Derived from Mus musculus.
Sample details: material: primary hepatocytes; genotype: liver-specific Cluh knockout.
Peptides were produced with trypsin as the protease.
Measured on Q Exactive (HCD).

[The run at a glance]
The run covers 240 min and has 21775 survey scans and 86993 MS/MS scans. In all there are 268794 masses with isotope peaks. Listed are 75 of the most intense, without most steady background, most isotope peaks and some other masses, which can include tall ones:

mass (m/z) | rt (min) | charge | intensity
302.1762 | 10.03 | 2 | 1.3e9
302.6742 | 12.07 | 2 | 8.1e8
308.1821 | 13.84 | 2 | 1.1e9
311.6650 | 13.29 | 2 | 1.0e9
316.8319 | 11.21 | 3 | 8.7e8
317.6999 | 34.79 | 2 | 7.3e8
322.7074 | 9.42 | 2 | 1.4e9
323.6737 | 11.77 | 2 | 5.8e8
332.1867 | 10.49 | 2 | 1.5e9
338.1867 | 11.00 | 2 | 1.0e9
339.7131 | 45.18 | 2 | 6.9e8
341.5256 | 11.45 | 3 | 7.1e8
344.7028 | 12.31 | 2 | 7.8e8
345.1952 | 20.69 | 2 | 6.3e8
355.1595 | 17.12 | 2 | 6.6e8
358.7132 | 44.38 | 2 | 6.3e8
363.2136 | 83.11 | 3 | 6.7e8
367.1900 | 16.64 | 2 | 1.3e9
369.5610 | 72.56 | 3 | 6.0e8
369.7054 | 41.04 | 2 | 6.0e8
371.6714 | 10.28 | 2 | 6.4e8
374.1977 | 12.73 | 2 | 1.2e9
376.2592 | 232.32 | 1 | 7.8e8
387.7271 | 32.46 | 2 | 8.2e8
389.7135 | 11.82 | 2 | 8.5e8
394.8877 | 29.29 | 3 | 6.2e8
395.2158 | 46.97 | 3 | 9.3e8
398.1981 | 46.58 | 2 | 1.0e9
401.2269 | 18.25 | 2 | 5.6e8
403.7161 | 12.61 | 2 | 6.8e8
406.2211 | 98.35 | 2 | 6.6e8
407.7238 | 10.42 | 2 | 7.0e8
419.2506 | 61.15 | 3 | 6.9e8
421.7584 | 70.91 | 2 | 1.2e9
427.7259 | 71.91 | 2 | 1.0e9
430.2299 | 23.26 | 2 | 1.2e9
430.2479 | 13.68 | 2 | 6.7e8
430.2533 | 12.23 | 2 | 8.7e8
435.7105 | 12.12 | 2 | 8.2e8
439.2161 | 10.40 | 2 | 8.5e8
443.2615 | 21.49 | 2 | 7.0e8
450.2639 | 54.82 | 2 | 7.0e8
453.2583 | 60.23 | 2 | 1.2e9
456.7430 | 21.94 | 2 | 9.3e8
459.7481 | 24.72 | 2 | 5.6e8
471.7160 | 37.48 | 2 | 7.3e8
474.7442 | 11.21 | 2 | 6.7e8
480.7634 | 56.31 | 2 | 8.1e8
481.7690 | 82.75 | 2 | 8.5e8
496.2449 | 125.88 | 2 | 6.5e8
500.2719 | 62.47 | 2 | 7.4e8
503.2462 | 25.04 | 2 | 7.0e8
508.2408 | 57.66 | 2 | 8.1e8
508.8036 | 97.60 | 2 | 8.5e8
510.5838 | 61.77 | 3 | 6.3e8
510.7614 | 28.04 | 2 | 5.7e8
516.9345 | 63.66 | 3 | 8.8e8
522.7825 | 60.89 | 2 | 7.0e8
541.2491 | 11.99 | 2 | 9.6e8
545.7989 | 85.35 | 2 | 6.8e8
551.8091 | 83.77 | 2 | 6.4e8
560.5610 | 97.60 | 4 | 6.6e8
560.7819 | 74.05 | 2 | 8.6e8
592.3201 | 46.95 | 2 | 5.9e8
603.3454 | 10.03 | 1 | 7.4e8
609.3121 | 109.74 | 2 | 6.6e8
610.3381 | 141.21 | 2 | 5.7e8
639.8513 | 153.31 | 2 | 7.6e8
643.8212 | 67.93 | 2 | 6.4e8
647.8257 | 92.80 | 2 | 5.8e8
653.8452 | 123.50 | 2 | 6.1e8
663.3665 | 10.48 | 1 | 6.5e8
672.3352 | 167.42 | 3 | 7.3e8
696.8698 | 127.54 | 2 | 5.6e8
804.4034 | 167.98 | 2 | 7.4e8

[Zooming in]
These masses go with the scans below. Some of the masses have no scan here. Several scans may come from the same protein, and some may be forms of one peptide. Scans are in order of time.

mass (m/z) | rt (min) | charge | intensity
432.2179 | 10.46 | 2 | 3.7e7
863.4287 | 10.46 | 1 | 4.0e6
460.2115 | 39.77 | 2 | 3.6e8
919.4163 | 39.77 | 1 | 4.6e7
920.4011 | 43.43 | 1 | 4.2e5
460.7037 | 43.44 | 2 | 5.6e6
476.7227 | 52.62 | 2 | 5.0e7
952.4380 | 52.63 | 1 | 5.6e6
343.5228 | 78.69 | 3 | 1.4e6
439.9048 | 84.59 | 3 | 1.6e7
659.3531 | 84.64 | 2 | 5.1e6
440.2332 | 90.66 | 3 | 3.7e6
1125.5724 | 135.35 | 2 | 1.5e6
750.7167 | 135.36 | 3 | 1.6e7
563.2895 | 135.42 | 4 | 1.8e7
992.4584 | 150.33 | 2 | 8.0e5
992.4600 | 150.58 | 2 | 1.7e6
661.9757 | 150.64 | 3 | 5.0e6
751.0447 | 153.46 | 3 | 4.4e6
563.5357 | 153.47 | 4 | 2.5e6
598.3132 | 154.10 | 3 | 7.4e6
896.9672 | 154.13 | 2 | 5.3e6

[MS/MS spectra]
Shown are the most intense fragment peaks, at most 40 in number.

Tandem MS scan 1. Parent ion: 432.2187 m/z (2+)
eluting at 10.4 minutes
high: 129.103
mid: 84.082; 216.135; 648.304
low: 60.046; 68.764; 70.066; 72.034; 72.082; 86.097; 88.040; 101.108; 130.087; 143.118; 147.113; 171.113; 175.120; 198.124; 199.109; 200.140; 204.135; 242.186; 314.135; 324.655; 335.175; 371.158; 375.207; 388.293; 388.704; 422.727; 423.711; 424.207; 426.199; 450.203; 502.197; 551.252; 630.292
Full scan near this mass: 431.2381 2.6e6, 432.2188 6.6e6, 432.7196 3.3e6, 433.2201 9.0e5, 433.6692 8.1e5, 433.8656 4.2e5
Proposed peptides:
  SKPTDGMK: 99%
Identified fragments: a1+ = 60.046 | Imm-P = 70.066 | Imm-K-NH3 = 84.082 | Imm-D = 88.040 | Imm-K = 101.108 | y1-H2O+ = 129.103 | y1-NH3+ = 130.087 | y1+ = 147.113 | b2-H2O+ = 198.124 | b2-NH3+ = 199.109 | b2+ = 216.135 | PTD internal = 314.135 | y6++ = 324.655 | y3+ = 335.175 | PTDG internal = 371.158 | y7++ = 388.704 | precursor-NH3++ = 423.711 | y4+ = 450.203 | PTDGM internal = 502.197 | y5+ = 551.252 | y6-H2O+ = 630.292 | y6+ = 648.304

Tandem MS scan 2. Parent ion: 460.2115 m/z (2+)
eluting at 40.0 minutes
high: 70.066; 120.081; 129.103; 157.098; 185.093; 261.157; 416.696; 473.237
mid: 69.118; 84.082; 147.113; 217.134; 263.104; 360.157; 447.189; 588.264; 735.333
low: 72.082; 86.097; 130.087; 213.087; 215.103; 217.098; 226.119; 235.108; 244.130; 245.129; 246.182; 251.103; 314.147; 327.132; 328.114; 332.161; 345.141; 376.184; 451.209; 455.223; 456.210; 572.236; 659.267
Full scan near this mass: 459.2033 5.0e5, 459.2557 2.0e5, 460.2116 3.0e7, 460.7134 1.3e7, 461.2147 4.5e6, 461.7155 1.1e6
Proposed peptides:
  SPFDPDNK: 99%
Identified fragments: Imm-P = 70.066 | Imm-K-NH3 = 84.082 | Imm-F = 120.081 | y1-H2O+ = 129.103 | y1-NH3+ = 130.087 | y1+ = 147.113 | a2+ = 157.098 | b2+ = 185.093 | DP internal = 213.087 | PF-CO internal = 217.134 | FD-CO internal = 235.108 | y2-NH3+ = 244.130 | PF internal = 245.129 | y2+ = 261.157 | FD internal = 263.104 | b3-H2O+ = 314.147 | PDN internal = 327.132 | DPD internal = 328.114 | b3+ = 332.161 | PFD internal = 360.157 | y3+ = 376.184 | y7++ = 416.696 | b4+ = 447.189 | precursor-H2O++ = 451.209 | y4-H2O+ = 455.223 | y4-NH3+ = 456.210 | y4+ = 473.237 | PFDPD internal = 572.236 | y5+ = 588.264 | b6+ = 659.267 | y6+ = 735.333

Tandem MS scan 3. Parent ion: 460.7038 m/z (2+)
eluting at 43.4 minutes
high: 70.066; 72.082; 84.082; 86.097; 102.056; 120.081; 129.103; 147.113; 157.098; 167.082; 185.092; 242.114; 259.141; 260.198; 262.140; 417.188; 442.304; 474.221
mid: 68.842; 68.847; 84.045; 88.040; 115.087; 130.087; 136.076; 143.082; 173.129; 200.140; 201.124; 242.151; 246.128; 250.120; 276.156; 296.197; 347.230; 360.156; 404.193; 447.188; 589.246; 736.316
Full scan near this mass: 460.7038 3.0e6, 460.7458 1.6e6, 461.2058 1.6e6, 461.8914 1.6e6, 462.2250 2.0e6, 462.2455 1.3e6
Against scan 2, this peptide measures about 0.98 Da heavier. Shared peaks include scan 2's b2+, b4+ and y1+. Moved by the same mass, divided by the ion's charge: that scan's y2+ to 262.140, y4+ to 474.221, y5+ to 589.246, y6+ to 736.316, y7++ to 417.188.
Proposed peptides:
  SPFDPDN[+0.9840]K: 99%
Identified fragments: Imm-P = 70.066 | Imm-K-NH3 = 84.082 | Imm-D = 88.040 | Imm-F = 120.081 | y1-H2O+ = 129.103 | y1-NH3+ = 130.087 | y1+ = 147.113 | a2+ = 157.098 | b2-H2O+ = 167.082 | b2+ = 185.092 | y2+ = 262.140 | PFD internal = 360.156 | y7++ = 417.188 | b4+ = 447.188 | y4+ = 474.221 | y5+ = 589.246 | y6+ = 736.316

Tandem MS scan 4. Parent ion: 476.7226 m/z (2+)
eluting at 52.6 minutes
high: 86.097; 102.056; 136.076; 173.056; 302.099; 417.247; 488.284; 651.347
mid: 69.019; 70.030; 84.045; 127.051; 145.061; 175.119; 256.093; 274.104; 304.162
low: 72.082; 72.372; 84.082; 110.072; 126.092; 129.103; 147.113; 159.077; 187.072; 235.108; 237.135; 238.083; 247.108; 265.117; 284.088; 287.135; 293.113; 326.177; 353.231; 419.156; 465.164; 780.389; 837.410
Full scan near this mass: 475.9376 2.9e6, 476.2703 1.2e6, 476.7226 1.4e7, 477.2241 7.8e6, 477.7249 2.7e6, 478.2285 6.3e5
Proposed peptides:
  N[+0.9840]GEYALER: 99%
Identified fragments: Imm-E-H2O = 84.045 | Imm-L/I = 86.097 | Imm-E = 102.056 | Imm-Y = 136.076 | a2+ = 145.061 | GE-CO internal = 159.077 | b2+ = 173.056 | y1+ = 175.119 | GE internal = 187.072 | YA internal = 235.108 | EY-CO internal = 265.117 | a3+ = 274.104 | b3-H2O+ = 284.088 | y2-NH3+ = 287.135 | EY internal = 293.113 | b3+ = 302.099 | y2+ = 304.162 | y5++ = 326.177 | y3+ = 417.247 | b4+ = 465.164 | y4+ = 488.284 | y5+ = 651.347 | y6+ = 780.389 | y7+ = 837.410

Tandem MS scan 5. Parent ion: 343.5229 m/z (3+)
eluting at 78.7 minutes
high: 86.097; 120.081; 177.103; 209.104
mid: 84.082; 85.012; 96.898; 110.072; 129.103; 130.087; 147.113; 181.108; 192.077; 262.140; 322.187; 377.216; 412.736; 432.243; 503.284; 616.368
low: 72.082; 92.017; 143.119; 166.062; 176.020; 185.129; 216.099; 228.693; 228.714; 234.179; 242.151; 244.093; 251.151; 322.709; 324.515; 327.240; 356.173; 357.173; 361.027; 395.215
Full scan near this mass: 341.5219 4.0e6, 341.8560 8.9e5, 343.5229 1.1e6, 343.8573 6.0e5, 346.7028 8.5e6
Proposed peptides:
  AHLFGNLEK: 95%
Identified fragments: Imm-K-NH3 = 84.082 | Imm-L/I = 86.097 | Imm-H = 110.072 | Imm-F = 120.081 | y1-H2O+ = 129.103 | y1-NH3+ = 130.087 | y1+ = 147.113 | a2+ = 181.108 | b2+ = 209.104 | HL internal = 251.151 | b3+ = 322.187 | y4+ = 503.284

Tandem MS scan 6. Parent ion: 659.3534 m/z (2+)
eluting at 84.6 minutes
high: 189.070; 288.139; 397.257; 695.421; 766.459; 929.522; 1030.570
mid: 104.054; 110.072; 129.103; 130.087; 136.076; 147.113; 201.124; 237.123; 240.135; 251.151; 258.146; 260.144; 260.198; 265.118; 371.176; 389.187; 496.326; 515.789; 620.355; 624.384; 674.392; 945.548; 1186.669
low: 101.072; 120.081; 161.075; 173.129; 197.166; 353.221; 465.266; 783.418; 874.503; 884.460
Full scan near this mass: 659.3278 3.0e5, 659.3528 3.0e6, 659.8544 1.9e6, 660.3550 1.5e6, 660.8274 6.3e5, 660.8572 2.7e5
Proposed peptides:
  MGVTYAAQVHLK: 99%
Identified fragments: Imm-Q = 101.072 | Imm-M = 104.054 | Imm-H = 110.072 | y1-H2O+ = 129.103 | y1-NH3+ = 130.087 | Imm-Y = 136.076 | y1+ = 147.113 | a2+ = 161.075 | VT-CO internal = 173.129 | b2+ = 189.070 | VT internal = 201.124 | TY-CO internal = 237.123 | GVT-H2O internal = 240.135 | HL internal = 251.151 | GVT internal = 258.146 | a3+ = 260.144 | y2+ = 260.198 | TY internal = 265.118 | b3+ = 288.139 | b4-H2O+ = 371.176 | b4+ = 389.187 | y3+ = 397.257 | y8++ = 465.266 | y4+ = 496.326 | y9++ = 515.789 | y5+ = 624.384 | y6+ = 695.421 | y7+ = 766.459 | y8+ = 929.522 | y9+ = 1030.570 | y11+ = 1186.669

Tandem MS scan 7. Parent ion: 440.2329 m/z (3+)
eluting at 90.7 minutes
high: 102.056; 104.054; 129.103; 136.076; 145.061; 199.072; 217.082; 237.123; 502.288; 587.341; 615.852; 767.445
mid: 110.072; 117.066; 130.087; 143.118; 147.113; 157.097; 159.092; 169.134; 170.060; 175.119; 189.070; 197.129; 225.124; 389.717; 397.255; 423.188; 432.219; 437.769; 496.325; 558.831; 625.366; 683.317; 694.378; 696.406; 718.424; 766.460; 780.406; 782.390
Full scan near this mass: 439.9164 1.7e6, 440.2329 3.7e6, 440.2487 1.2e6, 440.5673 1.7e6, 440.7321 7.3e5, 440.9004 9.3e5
Compared with scan 6, this peptide measures about 0.98 Da heavier. The peaks in common include scan 6's b2+, y1+, y3+ and y4+. Shifted by that mass: that scan's y5+ to 625.366, y6+ to 696.406, y7+ to 767.445.
Proposed peptides:
  MGVTYAAQ[+0.9840]VHLK: 99%
Identified fragments: Imm-M = 104.054 | Imm-H = 110.072 | y1-H2O+ = 129.103 | y1-NH3+ = 130.087 | Imm-Y = 136.076 | y1+ = 147.113 | b2+ = 189.070 | y3+ = 397.255 | y4+ = 496.325 | y5+ = 625.366 | y6+ = 696.406 | y7+ = 767.445

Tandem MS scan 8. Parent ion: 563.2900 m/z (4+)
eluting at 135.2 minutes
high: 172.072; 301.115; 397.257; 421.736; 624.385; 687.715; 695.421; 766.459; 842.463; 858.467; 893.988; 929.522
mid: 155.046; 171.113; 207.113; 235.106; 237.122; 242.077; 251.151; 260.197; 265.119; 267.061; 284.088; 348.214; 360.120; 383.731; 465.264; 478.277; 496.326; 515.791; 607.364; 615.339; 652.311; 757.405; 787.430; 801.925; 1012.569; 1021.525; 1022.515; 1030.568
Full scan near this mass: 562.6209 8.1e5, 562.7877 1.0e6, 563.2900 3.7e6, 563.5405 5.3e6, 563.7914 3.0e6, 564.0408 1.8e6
Against scan 6, the neutral mass is about 932.44 Da heavier. Recurring here: that scan's y4+, y5+, y6+, y7+, y8+, y8++, y9+ and y9++.
Proposed peptides:
  NGEYALERMGVTYAAQVHLK: 99%
Identified fragments: b2-NH3+ = 155.046 | b2+ = 172.072 | YA-CO internal = 207.113 | YA internal = 235.106 | TY-CO internal = 237.122 | HL internal = 251.151 | y2+ = 260.197 | TY internal = 265.119 | b3-NH3+ = 284.088 | b3+ = 301.115 | y6++ = 348.214 | y7++ = 383.731 | y3+ = 397.257 | y8++ = 465.264 | QVHL internal = 478.277 | y4+ = 496.326 | y9++ = 515.791 | y5-NH3+ = 607.364 | y5+ = 624.385 | b12-H2O++ = 652.311 | y6+ = 695.421 | y7+ = 766.459 | y14++ = 801.925 | y15++ = 858.467 | y16++ = 893.988 | y8+ = 929.522 | y9-H2O+ = 1012.569 | y9+ = 1030.568

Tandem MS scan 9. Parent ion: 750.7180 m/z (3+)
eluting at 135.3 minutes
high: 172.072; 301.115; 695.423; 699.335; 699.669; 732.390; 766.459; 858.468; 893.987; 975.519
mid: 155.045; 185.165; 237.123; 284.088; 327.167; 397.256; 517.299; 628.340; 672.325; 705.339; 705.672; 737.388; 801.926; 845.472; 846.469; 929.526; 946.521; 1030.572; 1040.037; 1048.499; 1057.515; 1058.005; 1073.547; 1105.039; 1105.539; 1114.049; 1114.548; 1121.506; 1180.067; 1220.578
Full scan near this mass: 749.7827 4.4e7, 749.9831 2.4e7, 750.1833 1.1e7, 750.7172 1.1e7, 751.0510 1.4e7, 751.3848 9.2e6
The same neutral mass as scan 8, in a different charge state and at about the same time. Recurring here: scan 8's y3+, y6+, y7+, y8+, y9+, y14++, y15++ and y16++.
Proposed peptides:
  NGEYALERMGVTYAAQVHLK: 99%
Identified fragments: b2-NH3+ = 155.045 | b2+ = 172.072 | b3-NH3+ = 284.088 | b3+ = 301.115 | y3+ = 397.256 | y6+ = 695.423 | y7+ = 766.459 | y14++ = 801.926 | y15++ = 858.468 | y16++ = 893.987 | y8+ = 929.526 | y17++ = 975.519 | y9+ = 1030.572 | y18++ = 1040.037 | b10+ = 1121.506 | b11+ = 1220.578
Probably mixed in: VISHAISEHVEDAGVHSGDATLMLPTQTISQGAIEK [z=5] - y5+ = 517.299 | y7+ = 732.390 | y8+ = 845.472 | y9+ = 946.521

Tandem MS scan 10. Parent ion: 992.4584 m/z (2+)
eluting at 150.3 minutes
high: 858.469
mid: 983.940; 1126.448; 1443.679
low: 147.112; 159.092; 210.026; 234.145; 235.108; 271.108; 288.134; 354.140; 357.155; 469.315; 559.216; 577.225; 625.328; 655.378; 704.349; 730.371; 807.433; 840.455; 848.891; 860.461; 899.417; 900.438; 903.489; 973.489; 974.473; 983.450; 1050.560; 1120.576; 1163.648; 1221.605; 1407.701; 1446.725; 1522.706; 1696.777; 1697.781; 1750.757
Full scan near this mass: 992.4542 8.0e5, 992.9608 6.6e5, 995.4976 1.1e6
Proposed peptides:
  WTSSDWTFDPRELESK: 99%
Identified fragments: y1+ = 147.112 | Imm-W = 159.092 | y2+ = 234.145 | b2+ = 288.134 | b3-H2O+ = 357.155 | b5-H2O+ = 559.216 | b5+ = 577.225 | PRELE internal = 625.328 | y11++ = 704.349 | y7-H2O+ = 840.455 | y14++ = 848.891 | y7+ = 858.469 | y15++ = 899.417 | y8+ = 973.489 | precursor-H2O++ = 983.450 | precursor-NH3++ = 983.940 | y9+ = 1120.576 | b9+ = 1126.448 | y10+ = 1221.605 | y11+ = 1407.701 | y12+ = 1522.706 | y14+ = 1696.777 | y14+ isotope = 1697.781 | b14+ = 1750.757

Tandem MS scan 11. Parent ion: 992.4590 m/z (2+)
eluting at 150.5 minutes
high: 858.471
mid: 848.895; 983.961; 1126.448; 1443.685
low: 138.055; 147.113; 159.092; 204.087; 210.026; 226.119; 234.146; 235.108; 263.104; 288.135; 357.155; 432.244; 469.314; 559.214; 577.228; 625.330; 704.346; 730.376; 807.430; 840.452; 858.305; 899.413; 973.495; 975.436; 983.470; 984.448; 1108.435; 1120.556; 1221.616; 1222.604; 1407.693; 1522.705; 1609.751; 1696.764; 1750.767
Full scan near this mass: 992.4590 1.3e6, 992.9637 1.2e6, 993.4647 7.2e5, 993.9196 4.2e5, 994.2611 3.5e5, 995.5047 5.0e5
Same precursor as scan 10 and at about the same time. Recurring here: that scan's y9+, y10+, y11+, y11++, y12+, y14+, y14++ and y15++.
Proposed peptides:
  WTSSDWTFDPRELESK: 99%
Identified fragments: y1+ = 147.113 | Imm-W = 159.092 | y2+ = 234.146 | FD-CO internal = 235.108 | FD internal = 263.104 | b2+ = 288.135 | b3-H2O+ = 357.155 | b5-H2O+ = 559.214 | b5+ = 577.228 | PRELE internal = 625.330 | y11++ = 704.346 | y7-H2O+ = 840.452 | y14++ = 848.895 | y7+ = 858.471 | y15++ = 899.413 | y8+ = 973.495 | precursor-H2O++ = 983.470 | precursor-NH3++ = 983.961 | b9-H2O+ = 1108.435 | y9+ = 1120.556 | b9+ = 1126.448 | y10+ = 1221.616 | y11+ = 1407.693 | y12+ = 1522.705 | y13+ = 1609.751 | y14+ = 1696.764 | b14+ = 1750.767

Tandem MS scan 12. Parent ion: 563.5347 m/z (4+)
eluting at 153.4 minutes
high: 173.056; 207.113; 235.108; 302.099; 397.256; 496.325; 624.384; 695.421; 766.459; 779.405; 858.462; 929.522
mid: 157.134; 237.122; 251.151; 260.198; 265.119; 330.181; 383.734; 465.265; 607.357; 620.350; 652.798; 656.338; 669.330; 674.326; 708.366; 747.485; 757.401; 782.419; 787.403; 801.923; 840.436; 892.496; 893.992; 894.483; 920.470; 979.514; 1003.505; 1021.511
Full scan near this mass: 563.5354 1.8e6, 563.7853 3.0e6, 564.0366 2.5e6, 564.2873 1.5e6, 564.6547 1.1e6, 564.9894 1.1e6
Against scan 9, this peptide measures about 0.98 Da heavier. Recurring here: scan 9's y3+, y6+, y7+, y8+, y14++, y15++ and y16++. Shifted by that mass: scan 9's b3+ to 302.099.
Proposed peptides:
  N[+0.9840]GEYALERMGVTYAAQVHLK: 95%
Identified fragments: b2+ = 173.056 | YA-CO internal = 207.113 | YA internal = 235.108 | TY-CO internal = 237.122 | HL internal = 251.151 | y2+ = 260.198 | TY internal = 265.119 | b3+ = 302.099 | y7++ = 383.734 | y3+ = 397.256 | y8++ = 465.265 | y4+ = 496.325 | y5-NH3+ = 607.357 | y5+ = 624.384 | b12-H2O++ = 652.798 | y6+ = 695.421 | y7+ = 766.459 | y14++ = 801.923 | y15++ = 858.462 | y16++ = 893.992 | y8+ = 929.522

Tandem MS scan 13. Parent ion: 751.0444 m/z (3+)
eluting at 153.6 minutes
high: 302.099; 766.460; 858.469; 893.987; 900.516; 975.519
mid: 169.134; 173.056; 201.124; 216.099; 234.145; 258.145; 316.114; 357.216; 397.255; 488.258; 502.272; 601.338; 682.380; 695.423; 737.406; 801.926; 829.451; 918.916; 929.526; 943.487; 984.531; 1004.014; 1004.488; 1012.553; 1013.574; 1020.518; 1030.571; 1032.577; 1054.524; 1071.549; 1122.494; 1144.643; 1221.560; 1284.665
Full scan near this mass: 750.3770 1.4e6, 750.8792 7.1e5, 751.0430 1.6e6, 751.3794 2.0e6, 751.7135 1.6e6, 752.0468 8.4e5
The same neutral mass as scan 12, in a different charge state and at about the same time. Recurring here: that scan's b3+, y3+, y6+, y7+, y8+, y14++, y15++ and y16++.
Proposed peptides:
  N[+0.9840]GEYALERMGVTYAAQVHLK: 98%
Identified fragments: b2+ = 173.056 | VT internal = 201.124 | GVT internal = 258.145 | b3+ = 302.099 | y3+ = 397.255 | y6+ = 695.423 | y13++ = 737.406 | y7+ = 766.460 | y14++ = 801.926 | y15++ = 858.469 | y16++ = 893.987 | y8+ = 929.526 | y17++ = 975.519 | y9-H2O+ = 1012.553 | y9+ = 1030.571 | b10+ = 1122.494 | b11+ = 1221.560

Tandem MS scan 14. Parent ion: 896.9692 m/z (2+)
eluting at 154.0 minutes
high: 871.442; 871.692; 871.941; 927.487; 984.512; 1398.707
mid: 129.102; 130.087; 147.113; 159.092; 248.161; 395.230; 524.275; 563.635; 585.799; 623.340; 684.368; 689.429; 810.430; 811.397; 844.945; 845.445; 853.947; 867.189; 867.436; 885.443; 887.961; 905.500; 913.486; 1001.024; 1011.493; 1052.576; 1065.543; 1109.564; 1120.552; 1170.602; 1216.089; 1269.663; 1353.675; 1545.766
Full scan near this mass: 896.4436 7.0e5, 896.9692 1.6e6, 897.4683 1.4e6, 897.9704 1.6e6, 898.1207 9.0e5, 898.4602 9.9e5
Proposed peptides:
  RIEGLDSNVWVEFTK: 99%
Identified fragments: y1-H2O+ = 129.102 | y1-NH3+ = 130.087 | y1+ = 147.113 | Imm-W = 159.092 | y2+ = 248.161 | y3+ = 395.230 | y4+ = 524.275 | b10++ = 585.799 | y5+ = 623.340 | b6+ = 684.368 | b8-H2O+ = 867.436 | b8+ = 885.443 | precursor-H2O++ = 887.961 | b9+ = 984.512 | y9+ = 1109.564 | b10+ = 1170.602 | b11+ = 1269.663 | b12+ = 1398.707 | b13+ = 1545.766

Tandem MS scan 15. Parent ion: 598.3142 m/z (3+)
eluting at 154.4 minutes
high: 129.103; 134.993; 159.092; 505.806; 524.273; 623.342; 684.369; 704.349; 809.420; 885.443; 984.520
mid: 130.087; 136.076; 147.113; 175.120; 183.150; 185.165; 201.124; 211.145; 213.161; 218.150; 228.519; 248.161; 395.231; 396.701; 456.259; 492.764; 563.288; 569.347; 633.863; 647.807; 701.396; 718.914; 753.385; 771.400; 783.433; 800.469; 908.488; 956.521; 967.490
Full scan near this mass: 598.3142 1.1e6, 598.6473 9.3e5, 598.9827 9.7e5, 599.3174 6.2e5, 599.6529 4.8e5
Same neutral mass as scan 14, at another charge and at about the same time. Shared peaks include scan 14's b6+, b8+, b9+, y1+, y2+, y3+, y4+ and y5+.
Proposed peptides:
  RIEGLDSNVWVEFTK: 99%
Identified fragments: y1-H2O+ = 129.103 | y1-NH3+ = 130.087 | y1+ = 147.113 | Imm-W = 159.092 | y2+ = 248.161 | y3+ = 395.231 | y6-NH3++ = 396.701 | b4+ = 456.259 | b9++ = 492.764 | y4+ = 524.273 | b5+ = 569.347 | y5+ = 623.342 | b6+ = 684.369 | b7-H2O+ = 753.385 | b7+ = 771.400 | y6+ = 809.420 | b8+ = 885.443 | y7+ = 908.488 | a9+ = 956.521 | b9-NH3+ = 967.490 | b9+ = 984.520

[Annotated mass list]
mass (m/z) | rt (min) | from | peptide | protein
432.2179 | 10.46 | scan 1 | SKPTDGMK | Kyat3
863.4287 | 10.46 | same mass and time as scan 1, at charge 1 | SKPTDGMK | Kyat3
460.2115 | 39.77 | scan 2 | SPFDPDNK | Sardh
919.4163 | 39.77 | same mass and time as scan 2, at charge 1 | SPFDPDNK | Sardh
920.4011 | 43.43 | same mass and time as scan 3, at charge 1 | SPFDPDN[+0.9840]K | Sardh
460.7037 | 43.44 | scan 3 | SPFDPDN[+0.9840]K | Sardh
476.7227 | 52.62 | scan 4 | N[+0.9840]GEYALER | Sardh
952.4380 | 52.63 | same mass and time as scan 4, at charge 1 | N[+0.9840]GEYALER | Sardh
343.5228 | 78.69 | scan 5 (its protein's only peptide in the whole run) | AHLFGNLEK | Plekhg4 (rests on one peptide)
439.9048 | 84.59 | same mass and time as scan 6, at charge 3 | MGVTYAAQVHLK | Sardh
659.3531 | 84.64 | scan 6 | MGVTYAAQVHLK | Sardh
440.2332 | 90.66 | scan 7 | MGVTYAAQ[+0.9840]VHLK | Sardh
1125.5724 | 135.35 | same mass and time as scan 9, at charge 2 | NGEYALERMGVTYAAQVHLK | Sardh
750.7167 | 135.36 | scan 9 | NGEYALERMGVTYAAQVHLK | Sardh
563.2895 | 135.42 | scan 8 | NGEYALERMGVTYAAQVHLK | Sardh
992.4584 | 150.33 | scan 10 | WTSSDWTFDPRELESK | Kyat3
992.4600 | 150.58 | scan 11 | WTSSDWTFDPRELESK | Kyat3
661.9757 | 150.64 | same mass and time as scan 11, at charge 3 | WTSSDWTFDPRELESK | Kyat3
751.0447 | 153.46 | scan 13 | N[+0.9840]GEYALERMGVTYAAQVHLK | Sardh
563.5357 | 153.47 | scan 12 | N[+0.9840]GEYALERMGVTYAAQVHLK | Sardh
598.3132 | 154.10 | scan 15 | RIEGLDSNVWVEFTK | Kyat3
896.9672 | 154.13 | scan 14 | RIEGLDSNVWVEFTK | Kyat3

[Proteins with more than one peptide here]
- Scans 1, 10, 11, 14 and 15: 3 peptides of Kynurenine--oxoglutarate transaminase 3 (Kyat3, Q71RI9). These scans cover residues 45-59 and 181-204 of its 455 residues.
- Scans 2, 3, 4, 6, 7, 8, 9, 12 and 13: 4 peptides of Sarcosine dehydrogenase, mitochondrial (Sardh, Q99LB7). These scans cover residues 886-913 of its 919 residues.